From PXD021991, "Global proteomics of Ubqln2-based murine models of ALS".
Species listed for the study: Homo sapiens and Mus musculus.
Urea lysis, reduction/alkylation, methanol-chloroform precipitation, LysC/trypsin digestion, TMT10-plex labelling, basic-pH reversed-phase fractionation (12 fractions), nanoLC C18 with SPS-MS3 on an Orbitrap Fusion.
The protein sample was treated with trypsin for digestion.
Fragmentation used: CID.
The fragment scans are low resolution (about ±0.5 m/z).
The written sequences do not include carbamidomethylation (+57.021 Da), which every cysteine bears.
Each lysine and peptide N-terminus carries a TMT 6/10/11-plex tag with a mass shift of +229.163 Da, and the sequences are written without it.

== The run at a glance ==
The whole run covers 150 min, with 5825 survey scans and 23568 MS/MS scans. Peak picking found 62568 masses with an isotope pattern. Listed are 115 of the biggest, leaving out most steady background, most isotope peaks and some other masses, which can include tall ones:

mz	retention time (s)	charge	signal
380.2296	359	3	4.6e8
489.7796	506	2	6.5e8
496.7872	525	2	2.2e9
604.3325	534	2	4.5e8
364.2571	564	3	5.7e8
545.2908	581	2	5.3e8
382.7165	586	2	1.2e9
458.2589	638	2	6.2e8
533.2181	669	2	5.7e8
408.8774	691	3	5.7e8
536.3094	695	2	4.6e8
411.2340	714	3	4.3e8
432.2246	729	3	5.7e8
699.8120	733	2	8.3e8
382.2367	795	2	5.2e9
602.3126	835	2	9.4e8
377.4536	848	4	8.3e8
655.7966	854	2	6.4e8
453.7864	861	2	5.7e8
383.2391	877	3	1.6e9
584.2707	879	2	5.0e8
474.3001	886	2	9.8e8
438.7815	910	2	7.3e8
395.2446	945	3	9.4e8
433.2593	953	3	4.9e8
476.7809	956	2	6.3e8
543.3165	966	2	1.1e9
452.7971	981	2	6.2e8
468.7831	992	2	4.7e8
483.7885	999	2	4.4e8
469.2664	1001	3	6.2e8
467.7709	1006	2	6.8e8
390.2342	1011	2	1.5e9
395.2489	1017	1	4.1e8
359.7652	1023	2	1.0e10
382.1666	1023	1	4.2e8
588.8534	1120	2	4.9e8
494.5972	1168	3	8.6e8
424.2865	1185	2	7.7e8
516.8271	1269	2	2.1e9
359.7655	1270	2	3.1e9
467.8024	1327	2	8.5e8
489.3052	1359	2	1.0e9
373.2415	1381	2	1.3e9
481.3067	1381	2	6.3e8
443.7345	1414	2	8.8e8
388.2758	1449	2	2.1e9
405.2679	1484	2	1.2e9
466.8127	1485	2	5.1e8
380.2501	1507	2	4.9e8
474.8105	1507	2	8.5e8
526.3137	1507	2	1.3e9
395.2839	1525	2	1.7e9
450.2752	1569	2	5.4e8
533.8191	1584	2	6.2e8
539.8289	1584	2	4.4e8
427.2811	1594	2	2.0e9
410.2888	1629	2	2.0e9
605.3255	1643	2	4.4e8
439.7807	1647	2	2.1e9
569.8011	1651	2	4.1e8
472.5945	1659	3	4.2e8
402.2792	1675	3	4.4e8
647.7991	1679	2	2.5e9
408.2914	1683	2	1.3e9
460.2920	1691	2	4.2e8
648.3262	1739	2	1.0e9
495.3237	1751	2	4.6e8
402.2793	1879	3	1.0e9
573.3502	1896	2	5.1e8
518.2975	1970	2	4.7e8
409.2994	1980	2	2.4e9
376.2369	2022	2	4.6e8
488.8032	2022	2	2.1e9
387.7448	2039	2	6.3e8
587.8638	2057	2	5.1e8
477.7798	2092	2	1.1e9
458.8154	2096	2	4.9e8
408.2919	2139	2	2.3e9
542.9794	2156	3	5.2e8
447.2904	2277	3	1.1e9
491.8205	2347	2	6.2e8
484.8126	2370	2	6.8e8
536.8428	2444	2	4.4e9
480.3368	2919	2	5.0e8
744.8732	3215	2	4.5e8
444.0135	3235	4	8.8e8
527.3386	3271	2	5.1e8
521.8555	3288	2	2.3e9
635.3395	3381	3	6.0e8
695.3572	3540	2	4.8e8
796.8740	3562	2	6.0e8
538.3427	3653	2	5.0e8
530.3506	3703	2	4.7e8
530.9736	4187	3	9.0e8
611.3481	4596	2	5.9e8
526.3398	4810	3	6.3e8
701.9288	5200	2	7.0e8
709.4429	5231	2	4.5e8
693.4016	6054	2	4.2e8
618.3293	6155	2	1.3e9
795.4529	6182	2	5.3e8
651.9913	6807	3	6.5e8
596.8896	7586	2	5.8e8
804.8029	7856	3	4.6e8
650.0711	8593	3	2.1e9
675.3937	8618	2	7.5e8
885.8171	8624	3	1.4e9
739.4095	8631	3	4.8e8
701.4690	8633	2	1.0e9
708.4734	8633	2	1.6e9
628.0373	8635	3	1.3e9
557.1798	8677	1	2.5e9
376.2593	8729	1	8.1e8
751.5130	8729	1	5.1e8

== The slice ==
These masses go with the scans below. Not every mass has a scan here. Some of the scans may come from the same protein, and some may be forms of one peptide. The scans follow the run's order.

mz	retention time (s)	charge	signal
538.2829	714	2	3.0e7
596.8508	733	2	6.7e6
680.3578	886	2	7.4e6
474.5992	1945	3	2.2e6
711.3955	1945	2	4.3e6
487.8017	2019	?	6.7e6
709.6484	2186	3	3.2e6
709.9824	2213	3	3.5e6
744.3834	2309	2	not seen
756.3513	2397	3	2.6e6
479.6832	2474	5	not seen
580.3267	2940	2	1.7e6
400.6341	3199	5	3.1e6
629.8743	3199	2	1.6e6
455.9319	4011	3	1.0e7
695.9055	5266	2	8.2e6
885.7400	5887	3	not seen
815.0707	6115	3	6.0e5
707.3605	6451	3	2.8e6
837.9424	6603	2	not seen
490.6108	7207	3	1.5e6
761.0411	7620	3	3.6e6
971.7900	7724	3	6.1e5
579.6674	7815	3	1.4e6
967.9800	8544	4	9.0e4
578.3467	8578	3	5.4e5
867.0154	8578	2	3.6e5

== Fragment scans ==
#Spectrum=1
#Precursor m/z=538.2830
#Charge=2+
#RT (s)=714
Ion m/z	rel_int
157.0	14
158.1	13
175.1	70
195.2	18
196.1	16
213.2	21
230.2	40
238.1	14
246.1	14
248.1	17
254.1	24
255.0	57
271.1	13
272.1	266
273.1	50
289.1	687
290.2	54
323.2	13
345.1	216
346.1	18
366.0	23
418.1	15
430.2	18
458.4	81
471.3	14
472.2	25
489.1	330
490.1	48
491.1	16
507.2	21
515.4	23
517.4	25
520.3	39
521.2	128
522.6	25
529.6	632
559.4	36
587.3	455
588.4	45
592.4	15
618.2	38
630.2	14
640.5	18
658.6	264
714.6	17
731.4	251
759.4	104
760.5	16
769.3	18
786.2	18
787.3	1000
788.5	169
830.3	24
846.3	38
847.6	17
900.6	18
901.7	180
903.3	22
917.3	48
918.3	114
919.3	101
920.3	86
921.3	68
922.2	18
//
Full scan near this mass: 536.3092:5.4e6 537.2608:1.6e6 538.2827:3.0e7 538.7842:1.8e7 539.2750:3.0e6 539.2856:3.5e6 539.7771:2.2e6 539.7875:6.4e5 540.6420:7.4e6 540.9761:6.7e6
Identified fragments:
175.1,y1 +R
289.1,y2 +N
489.1,y4 +AE
618.2,y5 +E
731.4,y6 +L
345.1,b1 +D
458.4,b2 +L
587.3,b3 +E
658.6,b4 +A
787.3,b5 +E
901.7,b6 +N
272.1,y2-NH3
472.2,y4-NH3
559.4,a3
759.4,a5
529.6,prec-H2O²⁺
490.1,y4 M+1
588.4,b3 M+1
788.5,b5 M+1
Best hit: DLEAENR
Match confidence: very strong

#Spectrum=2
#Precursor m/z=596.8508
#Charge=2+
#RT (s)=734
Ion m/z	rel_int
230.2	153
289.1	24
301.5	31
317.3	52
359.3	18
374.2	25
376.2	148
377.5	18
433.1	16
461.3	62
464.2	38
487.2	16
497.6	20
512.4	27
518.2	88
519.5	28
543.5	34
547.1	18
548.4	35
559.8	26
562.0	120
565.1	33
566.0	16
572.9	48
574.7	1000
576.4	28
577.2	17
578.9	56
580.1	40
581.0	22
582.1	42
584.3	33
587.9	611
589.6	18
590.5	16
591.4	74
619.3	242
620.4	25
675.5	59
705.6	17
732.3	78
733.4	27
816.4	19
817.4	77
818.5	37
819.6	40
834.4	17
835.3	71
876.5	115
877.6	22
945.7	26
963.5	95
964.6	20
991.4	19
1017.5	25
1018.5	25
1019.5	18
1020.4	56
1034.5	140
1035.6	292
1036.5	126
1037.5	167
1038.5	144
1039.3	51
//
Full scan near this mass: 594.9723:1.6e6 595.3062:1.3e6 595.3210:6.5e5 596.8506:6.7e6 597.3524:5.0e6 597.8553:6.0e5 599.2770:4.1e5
Identified fragments:
376.2,y1 +K
574.7,y3 +PT
675.5,y4 +T
732.3,y5 +G
819.6,y6 +S
876.5,y7 +G
317.3,b1 +S
374.2,b2 +G
461.3,b3 +S
518.2,b4 +G
619.3,b5 +T
817.4,b7 +PT
289.1,a1
591.4,a5
587.9,prec-H2O²⁺
620.4,b5 M+1
733.4,y5 M+1
818.5,b7 M+1
877.6,y7 M+1
Best hit: SGSGTPTK
Match confidence: very strong

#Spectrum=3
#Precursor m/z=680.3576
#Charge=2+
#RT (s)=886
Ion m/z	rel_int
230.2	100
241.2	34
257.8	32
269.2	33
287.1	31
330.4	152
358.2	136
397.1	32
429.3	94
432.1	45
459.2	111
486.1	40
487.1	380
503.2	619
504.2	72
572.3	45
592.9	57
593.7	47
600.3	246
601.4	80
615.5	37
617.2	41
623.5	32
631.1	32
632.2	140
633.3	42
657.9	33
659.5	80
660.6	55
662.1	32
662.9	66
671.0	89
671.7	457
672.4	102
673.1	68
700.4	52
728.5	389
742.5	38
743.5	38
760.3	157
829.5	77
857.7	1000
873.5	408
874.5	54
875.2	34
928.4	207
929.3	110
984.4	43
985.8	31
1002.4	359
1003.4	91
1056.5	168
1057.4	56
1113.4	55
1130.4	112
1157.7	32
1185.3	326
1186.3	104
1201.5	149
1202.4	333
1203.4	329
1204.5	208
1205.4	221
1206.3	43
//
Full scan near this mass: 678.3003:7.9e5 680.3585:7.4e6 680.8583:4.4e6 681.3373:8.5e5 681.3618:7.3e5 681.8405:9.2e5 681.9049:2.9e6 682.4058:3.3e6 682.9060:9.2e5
Identified fragments:
432.1,y3 +QER
503.2,y4 +A
632.2,y5 +E
760.3,y6 +Q
873.5,y7 +L
1002.4,y8 +E
358.2,b1 +Q
487.1,b2 +E
600.3,b3 +L
728.5,b4 +Q
928.4,b6 +EA
1056.5,b7 +Q
1185.3,b8 +E
287.1,y2-NH3
486.1,y4-NH3
984.4,y8-H2O
330.4,a1
459.2,a2
572.3,a3
700.4,a4
671.7,prec-H2O²⁺
504.2,y4 M+1
601.4,b3 M+1
633.3,y5 M+1
874.5,y7 M+1
929.3,b6 M+1
1003.4,y8 M+1
1057.4,b7 M+1
1186.3,b8 M+1
Best hit: QELQEAQER
Match confidence: very strong

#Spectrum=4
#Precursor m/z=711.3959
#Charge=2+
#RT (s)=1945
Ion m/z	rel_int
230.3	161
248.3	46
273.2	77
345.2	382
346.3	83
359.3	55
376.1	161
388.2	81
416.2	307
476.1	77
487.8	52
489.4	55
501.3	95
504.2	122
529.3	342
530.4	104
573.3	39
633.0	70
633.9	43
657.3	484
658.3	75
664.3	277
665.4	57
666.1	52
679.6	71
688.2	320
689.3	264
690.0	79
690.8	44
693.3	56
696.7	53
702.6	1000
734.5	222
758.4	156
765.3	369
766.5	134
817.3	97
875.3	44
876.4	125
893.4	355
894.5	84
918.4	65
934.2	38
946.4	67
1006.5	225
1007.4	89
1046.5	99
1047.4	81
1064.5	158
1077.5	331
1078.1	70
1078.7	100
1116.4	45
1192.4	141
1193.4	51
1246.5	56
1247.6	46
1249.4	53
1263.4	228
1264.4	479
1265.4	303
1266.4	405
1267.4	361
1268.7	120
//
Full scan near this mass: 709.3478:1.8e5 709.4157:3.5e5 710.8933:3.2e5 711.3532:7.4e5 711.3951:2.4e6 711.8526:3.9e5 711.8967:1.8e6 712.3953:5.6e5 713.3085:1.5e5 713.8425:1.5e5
Identified fragments:
376.1,y1 +K
504.2,y2 +Q
664.3,y3 +C
765.3,y4 +T
893.4,y5 +Q
1006.5,y6 +L
1077.5,y7 +A
345.2,b1 +D
416.2,b2 +A
529.3,b3 +L
657.3,b4 +Q
758.4,b5 +T
918.4,b6 +C
1046.5,b7 +Q
359.3,y1-NH3
876.4,y5-NH3
388.2,a2
501.3,a3
702.6,prec-H2O²⁺
530.4,b3 M+1
658.3,b4 M+1
665.4,y3 M+1
894.5,y5 M+1
1007.4,y6 M+1
1047.4,b7 M+1
Best hit: DALQTCQK
Match confidence: very strong

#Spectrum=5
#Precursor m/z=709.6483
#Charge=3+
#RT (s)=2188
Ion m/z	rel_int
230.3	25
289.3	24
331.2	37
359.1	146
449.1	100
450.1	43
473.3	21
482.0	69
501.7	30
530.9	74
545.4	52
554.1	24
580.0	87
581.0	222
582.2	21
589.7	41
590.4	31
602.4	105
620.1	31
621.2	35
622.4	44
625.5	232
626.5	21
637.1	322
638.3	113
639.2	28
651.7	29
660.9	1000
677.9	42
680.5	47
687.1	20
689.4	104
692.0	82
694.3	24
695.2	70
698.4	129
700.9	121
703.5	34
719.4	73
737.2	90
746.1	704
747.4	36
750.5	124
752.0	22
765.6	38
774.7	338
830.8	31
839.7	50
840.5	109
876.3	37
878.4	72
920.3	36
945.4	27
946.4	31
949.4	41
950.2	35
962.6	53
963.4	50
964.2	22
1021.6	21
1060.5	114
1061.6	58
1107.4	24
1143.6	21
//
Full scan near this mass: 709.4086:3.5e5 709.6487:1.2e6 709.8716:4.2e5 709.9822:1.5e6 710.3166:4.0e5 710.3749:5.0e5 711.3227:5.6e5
Identified fragments:
449.1,y3 +CNR
580.0,y4 +M
637.1,y5 +G
750.5,y6 +L
878.4,y7 +Q
949.4,y8 +A
876.3,b6
589.7,b10²⁺
625.5,b11²⁺ +A
689.4,b12²⁺ +Q
746.1,b13²⁺ +L
774.7,b14²⁺ +G
620.1,y5-NH3
581.0,b10-H2O²⁺
737.2,b13-H2O²⁺ or b13-NH3²⁺
638.3,y5 M+1
Best hit: SGEEEDSGSAAQLGMCNR
Match confidence: strong

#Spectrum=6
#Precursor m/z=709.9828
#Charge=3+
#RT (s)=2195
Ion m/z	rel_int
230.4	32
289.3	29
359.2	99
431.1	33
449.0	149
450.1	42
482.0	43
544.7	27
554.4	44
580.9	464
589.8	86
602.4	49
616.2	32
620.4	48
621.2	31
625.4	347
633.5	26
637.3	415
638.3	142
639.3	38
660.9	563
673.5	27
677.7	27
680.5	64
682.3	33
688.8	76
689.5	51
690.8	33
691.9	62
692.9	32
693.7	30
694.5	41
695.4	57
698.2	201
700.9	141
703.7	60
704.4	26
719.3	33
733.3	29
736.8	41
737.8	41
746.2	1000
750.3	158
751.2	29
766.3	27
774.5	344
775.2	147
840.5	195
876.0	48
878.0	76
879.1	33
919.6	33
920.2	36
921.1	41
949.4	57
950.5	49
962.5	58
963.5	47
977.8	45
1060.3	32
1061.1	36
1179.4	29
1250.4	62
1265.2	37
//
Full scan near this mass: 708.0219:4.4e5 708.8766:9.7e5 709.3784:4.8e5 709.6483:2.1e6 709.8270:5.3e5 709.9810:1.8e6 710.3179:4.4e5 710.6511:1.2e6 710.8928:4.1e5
Identified fragments:
449.0,y3 +CNR
637.3,y5 +GM
750.3,y6 +L
949.4,y8 +AQ
589.8,b10²⁺
625.4,b11²⁺ +A
746.2,b13²⁺ +QL
774.5,b14²⁺ +G
431.1,y3-H2O
580.9,b10-H2O²⁺
450.1,y3 M+1
638.3,y5 M+1
751.2,y6 M+1
Best hit: SGEEEDSGSAAQLGMCNR via the M+1 peak
Match confidence: strong

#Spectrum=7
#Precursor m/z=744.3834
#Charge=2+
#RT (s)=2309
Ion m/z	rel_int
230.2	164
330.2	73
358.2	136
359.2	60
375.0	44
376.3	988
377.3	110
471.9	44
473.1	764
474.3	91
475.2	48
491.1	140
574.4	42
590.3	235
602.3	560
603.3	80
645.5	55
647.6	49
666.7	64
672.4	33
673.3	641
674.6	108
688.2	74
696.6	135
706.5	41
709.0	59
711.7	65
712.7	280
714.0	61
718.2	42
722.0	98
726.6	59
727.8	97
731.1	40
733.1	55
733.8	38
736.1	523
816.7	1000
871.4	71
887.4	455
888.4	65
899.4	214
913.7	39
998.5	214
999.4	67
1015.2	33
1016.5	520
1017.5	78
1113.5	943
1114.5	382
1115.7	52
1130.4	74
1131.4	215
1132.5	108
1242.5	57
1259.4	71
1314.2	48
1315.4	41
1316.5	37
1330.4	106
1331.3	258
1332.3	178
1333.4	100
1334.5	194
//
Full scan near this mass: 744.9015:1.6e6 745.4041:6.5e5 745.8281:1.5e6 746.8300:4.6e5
Identified fragments: none
Best hit: no confident match

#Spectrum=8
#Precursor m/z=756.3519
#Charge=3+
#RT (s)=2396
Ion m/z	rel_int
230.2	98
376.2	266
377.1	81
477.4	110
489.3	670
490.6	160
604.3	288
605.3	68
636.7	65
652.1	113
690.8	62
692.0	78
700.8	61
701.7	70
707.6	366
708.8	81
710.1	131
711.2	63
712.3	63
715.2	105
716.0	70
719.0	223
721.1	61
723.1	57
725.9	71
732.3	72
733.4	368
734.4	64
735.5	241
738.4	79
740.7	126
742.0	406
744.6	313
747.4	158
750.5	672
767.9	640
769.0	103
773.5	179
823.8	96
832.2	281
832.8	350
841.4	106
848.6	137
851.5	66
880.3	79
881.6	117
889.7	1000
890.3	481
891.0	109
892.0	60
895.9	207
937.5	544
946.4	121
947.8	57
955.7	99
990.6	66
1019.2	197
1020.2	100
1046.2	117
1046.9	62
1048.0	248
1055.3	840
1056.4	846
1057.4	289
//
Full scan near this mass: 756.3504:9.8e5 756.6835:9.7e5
Identified fragments:
376.2,y1 +K
489.3,y2 +L
733.4,y4 +ED
652.1,y9²⁺
767.9,b12²⁺
889.7,b14²⁺ +ED
946.4,b15²⁺ +L
937.5,b15-H2O²⁺
604.3,y3 or b4
832.2,b13²⁺ or y12²⁺
750.5,prec-H2O³⁺
377.1,y1 M+1
734.4,y4 M+1
Best hit: GSTESCNTTTEDEDLK + a sodium ion in place of a proton (+21.982 Da) (site open)
Match confidence: strong

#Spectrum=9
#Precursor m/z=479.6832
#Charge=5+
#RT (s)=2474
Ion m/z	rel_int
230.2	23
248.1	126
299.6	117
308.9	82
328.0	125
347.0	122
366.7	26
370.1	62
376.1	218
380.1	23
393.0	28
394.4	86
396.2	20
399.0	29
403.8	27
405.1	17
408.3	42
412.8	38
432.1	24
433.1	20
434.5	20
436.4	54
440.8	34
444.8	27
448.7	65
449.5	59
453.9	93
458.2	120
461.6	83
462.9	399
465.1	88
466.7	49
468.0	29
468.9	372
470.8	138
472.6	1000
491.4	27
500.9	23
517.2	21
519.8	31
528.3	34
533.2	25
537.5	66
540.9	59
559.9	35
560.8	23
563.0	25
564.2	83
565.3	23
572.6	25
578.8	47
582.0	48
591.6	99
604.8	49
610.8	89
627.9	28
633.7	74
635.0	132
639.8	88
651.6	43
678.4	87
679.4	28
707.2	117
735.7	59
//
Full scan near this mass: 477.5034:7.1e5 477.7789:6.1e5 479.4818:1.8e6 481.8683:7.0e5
Identified fragments: none
Best hit: none found

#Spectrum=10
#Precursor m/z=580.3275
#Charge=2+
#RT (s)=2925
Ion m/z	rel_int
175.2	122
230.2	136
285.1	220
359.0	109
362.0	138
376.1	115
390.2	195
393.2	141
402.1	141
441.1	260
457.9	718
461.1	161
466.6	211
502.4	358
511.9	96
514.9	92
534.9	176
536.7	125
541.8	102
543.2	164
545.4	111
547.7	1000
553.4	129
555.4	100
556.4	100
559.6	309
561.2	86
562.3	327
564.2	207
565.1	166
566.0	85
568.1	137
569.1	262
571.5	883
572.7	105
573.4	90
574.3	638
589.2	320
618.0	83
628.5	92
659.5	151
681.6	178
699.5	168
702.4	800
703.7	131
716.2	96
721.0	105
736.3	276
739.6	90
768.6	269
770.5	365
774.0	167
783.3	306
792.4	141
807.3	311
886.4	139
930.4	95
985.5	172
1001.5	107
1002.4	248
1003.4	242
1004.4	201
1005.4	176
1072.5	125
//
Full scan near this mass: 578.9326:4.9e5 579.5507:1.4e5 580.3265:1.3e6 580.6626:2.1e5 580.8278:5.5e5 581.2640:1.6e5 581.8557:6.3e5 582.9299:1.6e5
Identified fragments:
175.2,y1 +R
699.5,y6
770.5,y7 +A
390.2,b1 +C
461.1,b2 +A
589.2,b3 +Q
702.4,b4 +L
886.4,b6 +PS
985.5,b7 +V
561.2,a3
Best hit: CAQLPSVR
Match confidence: very strong

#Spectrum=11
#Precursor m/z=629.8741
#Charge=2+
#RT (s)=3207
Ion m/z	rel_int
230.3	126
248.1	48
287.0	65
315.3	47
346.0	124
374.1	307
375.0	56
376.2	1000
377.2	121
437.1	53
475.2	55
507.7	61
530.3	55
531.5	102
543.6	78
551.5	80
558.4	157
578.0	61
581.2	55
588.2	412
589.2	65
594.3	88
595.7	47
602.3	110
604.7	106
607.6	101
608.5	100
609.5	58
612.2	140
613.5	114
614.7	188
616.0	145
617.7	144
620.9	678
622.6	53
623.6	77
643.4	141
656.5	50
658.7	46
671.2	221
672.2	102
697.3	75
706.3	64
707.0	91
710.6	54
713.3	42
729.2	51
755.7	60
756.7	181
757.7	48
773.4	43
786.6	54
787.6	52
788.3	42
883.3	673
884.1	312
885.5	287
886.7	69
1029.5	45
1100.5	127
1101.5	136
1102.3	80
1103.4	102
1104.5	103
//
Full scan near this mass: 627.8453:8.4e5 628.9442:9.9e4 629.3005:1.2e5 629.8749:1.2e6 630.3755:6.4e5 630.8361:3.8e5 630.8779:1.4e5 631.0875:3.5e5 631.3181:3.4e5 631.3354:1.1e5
Identified fragments:
376.2,y1 +K
588.2,y3 +PD
788.3,y5 +SL
885.5,y6 +P
287.0,b1 +G
374.1,b2 +S
558.4,b4 +PS
671.2,b5 +L
883.3,b7 +PD
346.0,a2
530.3,a4
620.9,prec-H2O²⁺
375.0,b2 M+1
377.2,y1 M+1
589.2,y3 M+1
672.2,b5 M+1
884.1,b7 M+1
886.7,y6 M+1
Best hit: GSPSLPDK
Match confidence: strong

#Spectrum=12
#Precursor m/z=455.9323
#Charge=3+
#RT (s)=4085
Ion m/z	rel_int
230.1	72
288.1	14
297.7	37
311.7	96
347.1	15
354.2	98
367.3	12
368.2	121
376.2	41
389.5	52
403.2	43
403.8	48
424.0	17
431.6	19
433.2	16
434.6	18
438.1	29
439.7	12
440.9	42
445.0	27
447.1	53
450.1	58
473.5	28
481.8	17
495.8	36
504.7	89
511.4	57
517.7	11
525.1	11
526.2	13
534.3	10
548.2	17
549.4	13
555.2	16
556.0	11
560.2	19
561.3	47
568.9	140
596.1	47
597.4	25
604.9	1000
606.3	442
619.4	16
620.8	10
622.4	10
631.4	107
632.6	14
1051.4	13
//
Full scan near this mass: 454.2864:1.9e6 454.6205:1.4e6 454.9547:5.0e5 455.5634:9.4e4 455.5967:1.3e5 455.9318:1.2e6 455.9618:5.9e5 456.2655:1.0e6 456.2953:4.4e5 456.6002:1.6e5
Identified fragments:
631.4,y4
311.7,b4²⁺
368.2,b5²⁺ +I
403.8,b6²⁺ +A
495.8,b8²⁺ +PS
450.1,prec-H2O³⁺
Best hit: SSMSIAPSK
Match confidence: strong

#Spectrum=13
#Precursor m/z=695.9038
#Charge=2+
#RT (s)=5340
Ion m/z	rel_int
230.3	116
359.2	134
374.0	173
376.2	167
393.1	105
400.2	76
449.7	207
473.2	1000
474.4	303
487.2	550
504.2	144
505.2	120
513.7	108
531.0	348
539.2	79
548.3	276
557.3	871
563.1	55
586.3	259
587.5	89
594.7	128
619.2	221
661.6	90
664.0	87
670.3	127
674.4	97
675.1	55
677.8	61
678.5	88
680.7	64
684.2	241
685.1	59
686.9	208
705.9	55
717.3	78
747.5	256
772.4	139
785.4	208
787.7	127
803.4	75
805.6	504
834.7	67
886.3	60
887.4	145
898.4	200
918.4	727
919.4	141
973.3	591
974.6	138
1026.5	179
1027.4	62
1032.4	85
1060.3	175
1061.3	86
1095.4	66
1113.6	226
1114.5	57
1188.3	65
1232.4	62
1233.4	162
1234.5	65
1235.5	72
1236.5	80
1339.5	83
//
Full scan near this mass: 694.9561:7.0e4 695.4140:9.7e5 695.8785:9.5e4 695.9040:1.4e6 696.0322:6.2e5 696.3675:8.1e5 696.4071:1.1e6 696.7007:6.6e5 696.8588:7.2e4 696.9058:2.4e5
Identified fragments:
376.2,y1 +K
473.2,y2 +P
586.3,y3 +I
772.4,y5 +SV
1032.4,y7 +ME
619.2,b3 +EME
918.4,b6 +SVI
359.2,b1 or y1-NH3
686.9,prec-H2O²⁺
474.4,y2 M+1
587.5,y3 M+1
919.4,b6 M+1
Best hit: EMESVIPK
Match confidence: very strong

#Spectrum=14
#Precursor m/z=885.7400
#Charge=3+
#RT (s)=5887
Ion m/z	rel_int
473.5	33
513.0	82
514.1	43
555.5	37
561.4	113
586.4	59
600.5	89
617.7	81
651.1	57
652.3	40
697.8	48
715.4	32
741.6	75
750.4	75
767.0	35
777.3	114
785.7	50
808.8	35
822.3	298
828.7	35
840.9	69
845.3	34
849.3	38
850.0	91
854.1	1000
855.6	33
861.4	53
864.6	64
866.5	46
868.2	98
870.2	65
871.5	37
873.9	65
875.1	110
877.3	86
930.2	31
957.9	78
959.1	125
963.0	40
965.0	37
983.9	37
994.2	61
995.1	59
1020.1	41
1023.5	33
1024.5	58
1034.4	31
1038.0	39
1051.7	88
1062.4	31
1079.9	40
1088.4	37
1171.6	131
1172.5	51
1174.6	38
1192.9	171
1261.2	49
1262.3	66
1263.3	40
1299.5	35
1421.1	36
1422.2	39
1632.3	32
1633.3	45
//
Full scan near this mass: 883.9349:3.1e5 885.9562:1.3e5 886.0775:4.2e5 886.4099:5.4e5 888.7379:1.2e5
Identified fragments:
1174.6,y10
750.4,b5
1024.5,b7 +CN
513.0,b7²⁺
561.4,b8²⁺ +P
617.7,b9²⁺ +L
697.8,b10²⁺ +C
849.3,b13²⁺ +SSE
957.9,b15²⁺ +GC
1192.9,b19²⁺
Best hit: AVNHVCNPLCSSEGCWGPEPR
Match confidence: very strong

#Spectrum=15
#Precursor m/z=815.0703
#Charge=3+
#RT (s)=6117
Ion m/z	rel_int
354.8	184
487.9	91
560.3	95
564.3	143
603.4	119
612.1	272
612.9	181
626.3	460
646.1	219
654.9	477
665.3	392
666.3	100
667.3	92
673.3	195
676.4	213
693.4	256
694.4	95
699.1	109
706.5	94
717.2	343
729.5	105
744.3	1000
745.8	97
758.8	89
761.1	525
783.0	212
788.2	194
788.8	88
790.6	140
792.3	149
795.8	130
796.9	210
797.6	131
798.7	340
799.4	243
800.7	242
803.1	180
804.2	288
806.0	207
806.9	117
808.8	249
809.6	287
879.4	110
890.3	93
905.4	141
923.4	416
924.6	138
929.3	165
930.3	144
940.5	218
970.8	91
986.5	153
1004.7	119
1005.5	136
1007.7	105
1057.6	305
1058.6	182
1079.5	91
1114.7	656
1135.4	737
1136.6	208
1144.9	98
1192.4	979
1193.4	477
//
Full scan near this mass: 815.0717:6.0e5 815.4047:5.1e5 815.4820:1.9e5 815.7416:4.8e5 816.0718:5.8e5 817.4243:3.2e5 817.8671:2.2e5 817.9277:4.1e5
Identified fragments:
564.3,y4
693.4,y5 +E
923.4,y7 +TE
1135.4,y9 +PD
1192.4,y10 +G
665.3,y11²⁺ +H
729.5,y13²⁺ +AG
717.2,b5
929.3,b7 +VL
986.5,b8 +G
1057.6,b9 +A
1114.7,b10 +G
626.3,b11²⁺ +H
654.9,b12²⁺ +G
761.1,b14²⁺ +PD
940.5,b17²⁺ +TEE
905.4,y7-H2O
694.4,y5 M+1
924.6,y7 M+1
1058.6,b9 M+1
1193.4,y10 M+1
Best hit: EEGTAVLGAGHGPDTEEEFLR
Match confidence: very strong

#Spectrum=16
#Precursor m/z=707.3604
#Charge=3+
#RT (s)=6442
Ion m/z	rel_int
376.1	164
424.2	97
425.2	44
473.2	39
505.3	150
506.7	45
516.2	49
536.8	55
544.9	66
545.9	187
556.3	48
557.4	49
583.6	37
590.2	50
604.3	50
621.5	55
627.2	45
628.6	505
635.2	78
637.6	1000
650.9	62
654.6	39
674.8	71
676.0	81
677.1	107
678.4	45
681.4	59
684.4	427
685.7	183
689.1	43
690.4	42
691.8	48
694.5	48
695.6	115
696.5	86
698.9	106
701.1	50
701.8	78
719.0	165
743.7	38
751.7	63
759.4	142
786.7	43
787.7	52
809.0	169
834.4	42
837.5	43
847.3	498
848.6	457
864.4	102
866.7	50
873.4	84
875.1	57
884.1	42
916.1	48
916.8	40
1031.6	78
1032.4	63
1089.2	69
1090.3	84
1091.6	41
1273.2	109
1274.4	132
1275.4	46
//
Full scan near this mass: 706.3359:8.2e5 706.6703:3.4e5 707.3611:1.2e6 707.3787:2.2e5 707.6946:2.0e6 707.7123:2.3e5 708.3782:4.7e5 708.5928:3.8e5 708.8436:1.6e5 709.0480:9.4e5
Identified fragments:
635.2,y5
834.4,y7 +AQ
637.6,y12²⁺
719.0,y13²⁺ +Y
875.1,y16²⁺ +ALQ
556.3,b4
684.4,b5 +Q
847.3,b6 +Y
424.2,b6²⁺
1031.6,b8 +PS
916.1,b16²⁺
1032.4,b8 M+1
Best hit: AAALQYPSPSAAQDMVDR
Match confidence: strong

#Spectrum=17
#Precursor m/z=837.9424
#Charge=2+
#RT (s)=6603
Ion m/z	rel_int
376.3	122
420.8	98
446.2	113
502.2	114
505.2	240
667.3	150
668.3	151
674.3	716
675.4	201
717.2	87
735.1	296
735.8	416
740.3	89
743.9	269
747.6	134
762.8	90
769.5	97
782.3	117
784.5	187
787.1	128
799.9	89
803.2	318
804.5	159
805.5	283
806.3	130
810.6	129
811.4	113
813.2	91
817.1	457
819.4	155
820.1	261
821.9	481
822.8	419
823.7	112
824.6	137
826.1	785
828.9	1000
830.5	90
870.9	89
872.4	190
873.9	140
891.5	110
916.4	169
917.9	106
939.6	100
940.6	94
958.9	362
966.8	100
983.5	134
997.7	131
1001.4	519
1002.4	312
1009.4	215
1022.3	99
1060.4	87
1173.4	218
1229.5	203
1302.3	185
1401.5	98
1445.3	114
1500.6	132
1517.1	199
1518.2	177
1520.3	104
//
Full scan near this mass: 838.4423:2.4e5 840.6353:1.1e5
Identified fragments:
502.2,y4
872.4,y7 +LQE
1001.4,y8 +E
1229.5,y10 +LD
446.2,b2 +SE
674.3,b4 +LD
803.2,b5 +E
916.4,b6 +L
1173.4,b8 +QE
1302.3,b9 +E
1401.5,b10 +V
1500.6,b11 +V
983.5,y8-H2O
828.9,prec-H2O²⁺
675.4,b4 M+1
1002.4,y8 M+1
Best hit: SELDELQEEVVR
Match confidence: very strong

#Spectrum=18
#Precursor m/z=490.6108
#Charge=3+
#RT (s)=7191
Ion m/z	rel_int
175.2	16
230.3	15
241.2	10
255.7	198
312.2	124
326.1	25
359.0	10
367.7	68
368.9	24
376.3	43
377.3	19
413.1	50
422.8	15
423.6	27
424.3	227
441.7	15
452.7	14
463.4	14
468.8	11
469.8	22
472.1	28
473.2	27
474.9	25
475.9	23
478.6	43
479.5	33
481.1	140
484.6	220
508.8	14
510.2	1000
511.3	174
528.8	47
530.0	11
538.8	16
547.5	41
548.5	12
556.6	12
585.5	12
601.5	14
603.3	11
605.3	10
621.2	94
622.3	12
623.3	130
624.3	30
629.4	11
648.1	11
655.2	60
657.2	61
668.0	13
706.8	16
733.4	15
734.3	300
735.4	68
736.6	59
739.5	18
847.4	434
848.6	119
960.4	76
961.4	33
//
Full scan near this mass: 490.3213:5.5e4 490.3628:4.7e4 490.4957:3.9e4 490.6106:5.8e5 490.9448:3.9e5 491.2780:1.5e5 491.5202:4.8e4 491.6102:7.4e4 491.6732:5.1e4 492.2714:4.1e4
Identified fragments:
413.1,y3 +THR
510.2,y4 +P
255.7,y4²⁺
623.3,y5 +L
621.2,b3 +EMM
734.3,b4 +L
847.4,b5 +L
424.3,b5²⁺
960.4,b6 +L
481.1,b6²⁺
312.2,y2 or y5²⁺
484.6,prec-H2O³⁺
511.3,y4 M+1
622.3,b3 M+1
624.3,y5 M+1
735.4,b4 M+1
961.4,b6 M+1
Best hit: EMMLLLPTHR
Match confidence: very strong

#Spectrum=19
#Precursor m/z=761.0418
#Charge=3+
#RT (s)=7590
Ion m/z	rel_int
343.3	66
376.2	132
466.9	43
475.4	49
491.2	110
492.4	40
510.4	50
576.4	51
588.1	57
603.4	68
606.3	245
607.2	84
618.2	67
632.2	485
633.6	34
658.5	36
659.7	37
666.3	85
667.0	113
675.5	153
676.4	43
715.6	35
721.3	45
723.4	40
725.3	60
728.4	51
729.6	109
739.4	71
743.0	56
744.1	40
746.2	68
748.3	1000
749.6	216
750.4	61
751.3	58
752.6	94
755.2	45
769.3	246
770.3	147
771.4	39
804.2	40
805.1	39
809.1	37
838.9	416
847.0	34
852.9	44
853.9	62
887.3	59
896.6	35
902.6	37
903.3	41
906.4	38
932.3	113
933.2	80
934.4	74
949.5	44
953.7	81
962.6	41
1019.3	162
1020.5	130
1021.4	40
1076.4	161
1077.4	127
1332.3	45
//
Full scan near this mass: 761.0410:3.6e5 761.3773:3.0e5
Identified fragments:
376.2,y1 +K
491.2,y2 +D
606.3,y3 +D
769.3,y4 +Y
932.3,y5 +Y
1019.3,y6 +S
603.4,y7²⁺ +W
343.3,b1 +I
1076.4,b7
632.2,b8²⁺ +W
675.5,b9²⁺ +S
838.9,b11²⁺ +YY
953.7,b13²⁺ +DD
666.3,b9-H2O²⁺
748.3,b10-H2O²⁺
492.4,y2 M+1
607.2,y3 M+1
770.3,y4 M+1
933.2,y5 M+1
1020.5,y6 M+1
1077.4,b7 M+1
Best hit: IPTYEDQWSYYDDK
Match confidence: very strong

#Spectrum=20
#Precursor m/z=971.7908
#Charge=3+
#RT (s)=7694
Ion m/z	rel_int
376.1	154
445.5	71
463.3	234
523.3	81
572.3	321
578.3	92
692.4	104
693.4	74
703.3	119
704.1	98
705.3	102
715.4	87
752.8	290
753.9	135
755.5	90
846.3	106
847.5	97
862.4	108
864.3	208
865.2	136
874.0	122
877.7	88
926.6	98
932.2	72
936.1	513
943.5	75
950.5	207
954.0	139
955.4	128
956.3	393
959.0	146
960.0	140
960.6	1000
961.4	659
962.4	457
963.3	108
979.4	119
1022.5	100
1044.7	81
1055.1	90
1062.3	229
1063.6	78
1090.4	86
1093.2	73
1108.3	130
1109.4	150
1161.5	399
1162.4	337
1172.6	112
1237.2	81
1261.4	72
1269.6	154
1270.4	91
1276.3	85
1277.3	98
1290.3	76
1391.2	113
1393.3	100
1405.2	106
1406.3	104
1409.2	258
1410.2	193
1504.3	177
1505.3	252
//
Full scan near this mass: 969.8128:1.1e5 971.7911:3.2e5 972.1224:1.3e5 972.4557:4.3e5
Identified fragments:
376.1,y1 +K
463.3,y2 +S
578.3,y3 +D
692.4,y4 +N
864.3,y6 +GD
979.4,y7 +D
1108.3,y8 +E
1237.2,y9 +E
705.3,y11²⁺ +GD
926.6,y15²⁺
715.4,b4
862.4,b5 +F
1062.3,b7 +VT
1161.5,b8 +V
752.8,b11²⁺ +DEV
846.3,y6-H2O
1090.4,y8-H2O
943.5,b6-H2O
959.0,b15-H2O²⁺
865.2,y6 M+1
1162.4,b8 M+1
Best hit: EELNFVTVDEVGDEEDGDNDSK
Match confidence: very strong

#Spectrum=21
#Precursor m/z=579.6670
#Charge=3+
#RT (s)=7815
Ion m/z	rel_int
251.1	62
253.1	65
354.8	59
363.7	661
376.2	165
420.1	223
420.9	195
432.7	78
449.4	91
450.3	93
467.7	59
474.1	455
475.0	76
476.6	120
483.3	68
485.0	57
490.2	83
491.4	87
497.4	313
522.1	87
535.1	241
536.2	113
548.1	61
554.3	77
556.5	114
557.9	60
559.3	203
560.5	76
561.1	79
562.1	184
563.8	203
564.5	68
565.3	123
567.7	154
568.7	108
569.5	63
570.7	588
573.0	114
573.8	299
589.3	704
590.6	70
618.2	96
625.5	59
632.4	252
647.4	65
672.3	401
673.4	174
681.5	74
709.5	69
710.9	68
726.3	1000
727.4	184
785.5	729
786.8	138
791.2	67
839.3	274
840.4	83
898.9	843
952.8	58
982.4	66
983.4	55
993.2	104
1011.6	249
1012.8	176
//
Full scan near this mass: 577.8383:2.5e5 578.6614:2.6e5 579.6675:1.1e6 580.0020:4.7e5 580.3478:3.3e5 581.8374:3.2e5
Identified fragments:
474.1,y4
589.3,y5 +D
726.3,y6 +H
363.7,y6²⁺
839.3,y7 +I
420.1,y7²⁺
476.6,y8²⁺ +I
559.3,b3 +LES
672.3,b4 +L
785.5,b5 +L
1011.6,b7 +II
632.4,b9²⁺ +HD
497.4,b7-H2O²⁺
573.8,prec-H2O³⁺
475.0,y4 M+1
673.4,b4 M+1
727.4,y6 M+1
840.4,y7 M+1
1012.8,b7 M+1
Best hit: LESLLIIHDANNR
Match confidence: very strong

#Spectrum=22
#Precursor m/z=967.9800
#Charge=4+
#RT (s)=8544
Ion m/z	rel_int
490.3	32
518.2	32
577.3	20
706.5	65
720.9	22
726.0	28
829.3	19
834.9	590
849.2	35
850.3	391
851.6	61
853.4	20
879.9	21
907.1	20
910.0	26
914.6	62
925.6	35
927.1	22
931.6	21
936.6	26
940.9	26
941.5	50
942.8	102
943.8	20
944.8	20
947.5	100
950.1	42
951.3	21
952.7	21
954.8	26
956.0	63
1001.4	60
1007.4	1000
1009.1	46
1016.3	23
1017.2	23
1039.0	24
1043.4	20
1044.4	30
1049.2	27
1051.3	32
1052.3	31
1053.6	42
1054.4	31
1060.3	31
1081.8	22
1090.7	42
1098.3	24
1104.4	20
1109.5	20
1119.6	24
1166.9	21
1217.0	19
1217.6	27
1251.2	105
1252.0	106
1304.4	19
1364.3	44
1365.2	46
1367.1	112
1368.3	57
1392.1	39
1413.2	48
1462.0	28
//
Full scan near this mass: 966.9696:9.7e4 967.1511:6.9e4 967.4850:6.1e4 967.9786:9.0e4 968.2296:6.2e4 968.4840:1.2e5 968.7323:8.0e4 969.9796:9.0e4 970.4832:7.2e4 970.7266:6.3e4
Identified fragments:
1090.7,y17²⁺
1252.0,y21²⁺
834.9,y21³⁺
1413.2,y24²⁺ +PPE
942.8,y24³⁺
1007.4,y26³⁺ +PP
850.3,b5
947.5,b6 +P
1044.4,b7 +P
Best hit: SQM[+15.9949]EEPPPPEPPAGPSEAEEQLQGEVEQLHK
Match confidence: weak

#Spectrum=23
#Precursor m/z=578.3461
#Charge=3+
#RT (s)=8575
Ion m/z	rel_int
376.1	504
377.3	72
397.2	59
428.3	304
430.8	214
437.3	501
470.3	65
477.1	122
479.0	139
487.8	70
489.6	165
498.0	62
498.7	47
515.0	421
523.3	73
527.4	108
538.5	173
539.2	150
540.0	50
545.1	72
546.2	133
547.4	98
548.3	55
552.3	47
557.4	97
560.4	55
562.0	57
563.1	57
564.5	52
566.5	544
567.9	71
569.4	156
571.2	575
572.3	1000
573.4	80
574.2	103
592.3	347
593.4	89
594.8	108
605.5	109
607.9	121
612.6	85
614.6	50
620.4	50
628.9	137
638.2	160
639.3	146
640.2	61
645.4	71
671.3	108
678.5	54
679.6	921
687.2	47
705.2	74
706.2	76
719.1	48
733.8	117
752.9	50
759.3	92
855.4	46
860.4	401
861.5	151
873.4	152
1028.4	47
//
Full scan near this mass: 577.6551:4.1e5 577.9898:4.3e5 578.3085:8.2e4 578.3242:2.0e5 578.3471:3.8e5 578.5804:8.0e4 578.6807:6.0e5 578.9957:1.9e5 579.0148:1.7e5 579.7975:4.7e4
Identified fragments:
376.1,y1 +K
477.1,y2 +T
592.3,y3 +D
873.4,y6 +PAI
437.3,y6²⁺
487.8,y7²⁺ +T
759.3,b5
860.4,b6 +T
430.8,b6²⁺
1028.4,b8 +PA
515.0,b8²⁺
571.2,b9²⁺ +I
628.9,b10²⁺ +D
679.6,b11²⁺ +T
574.2,y3-H2O
855.4,y6-H2O
428.3,y6-H2O²⁺
572.3,prec-H2O³⁺
377.3,y1 M+1
593.4,y3 M+1
861.5,b6 M+1
Best hit: VPSVFTPAIDTK
Match confidence: very strong

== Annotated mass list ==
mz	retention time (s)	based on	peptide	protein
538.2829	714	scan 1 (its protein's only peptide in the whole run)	DLEAENR	Rundc3a (rests on one peptide)
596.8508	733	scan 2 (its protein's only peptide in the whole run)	SGSGTPTK	Fgf13 (rests on one peptide)
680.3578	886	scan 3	QELQEAQER	Golga2
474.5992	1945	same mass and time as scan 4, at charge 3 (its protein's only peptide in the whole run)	DALQTCQK	Ttc39b (rests on one peptide)
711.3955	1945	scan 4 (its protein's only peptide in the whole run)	DALQTCQK	Ttc39b (rests on one peptide)
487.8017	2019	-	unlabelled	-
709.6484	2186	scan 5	SGEEEDSGSAAQLGMCNR	Htt
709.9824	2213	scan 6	SGEEEDSGSAAQLGMCNR via the M+1 peak	Htt
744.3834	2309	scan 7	unlabelled	-
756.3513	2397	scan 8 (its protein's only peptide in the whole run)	GSTESCNTTTEDEDLK plus a sodium ion in place of a proton (+21.982 Da), site not determined	Camk2g (rests on one peptide)
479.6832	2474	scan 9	unlabelled	-
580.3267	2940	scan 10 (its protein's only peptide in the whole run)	CAQLPSVR	Dus3l (rests on one peptide)
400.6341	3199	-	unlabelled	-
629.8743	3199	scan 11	GSPSLPDK	Dock3
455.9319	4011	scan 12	SSMSIAPSK	Usp54
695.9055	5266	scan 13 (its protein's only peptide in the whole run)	EMESVIPK	Osbpl1a (rests on one peptide)
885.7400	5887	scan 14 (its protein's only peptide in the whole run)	AVNHVCNPLCSSEGCWGPEPR	Egfr (rests on one peptide)
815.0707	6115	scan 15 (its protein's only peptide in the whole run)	EEGTAVLGAGHGPDTEEEFLR	Fam98c (rests on one peptide)
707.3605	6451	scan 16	AAALQYPSPSAAQDMVDR	Bcar1
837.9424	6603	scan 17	SELDELQEEVVR	Usp54
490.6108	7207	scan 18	EMMLLLPTHR	Dock3
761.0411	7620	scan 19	IPTYEDQWSYYDDK	Tjp1
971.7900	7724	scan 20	EELNFVTVDEVGDEEDGDNDSK	Znf638
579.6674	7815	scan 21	LESLLIIHDANNR	Sacs
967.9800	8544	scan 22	SQM[+15.9949]EEPPPPEPPAGPSEAEEQLQGEVEQLHK (uncertain)	Golga2, if the peptide is right
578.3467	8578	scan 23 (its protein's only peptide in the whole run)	VPSVFTPAIDTK	Ctu2 (rests on one peptide)
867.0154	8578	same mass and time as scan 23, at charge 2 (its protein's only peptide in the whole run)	VPSVFTPAIDTK	Ctu2 (rests on one peptide)

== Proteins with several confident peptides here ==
- Scans 11 and 18: 2 peptides of Dedicator of cytokinesis protein 3 (Dock3, Q8CIQ7). These scans cover residues 1762-1769 and 1775-1784 of its 2027 residues.
- Scans 12 and 17: 2 peptides of Ubiquitin carboxyl-terminal hydrolase 54 (Usp54, Q8BL06). These scans cover residues 23-31 and 681-692 of its 1588 residues.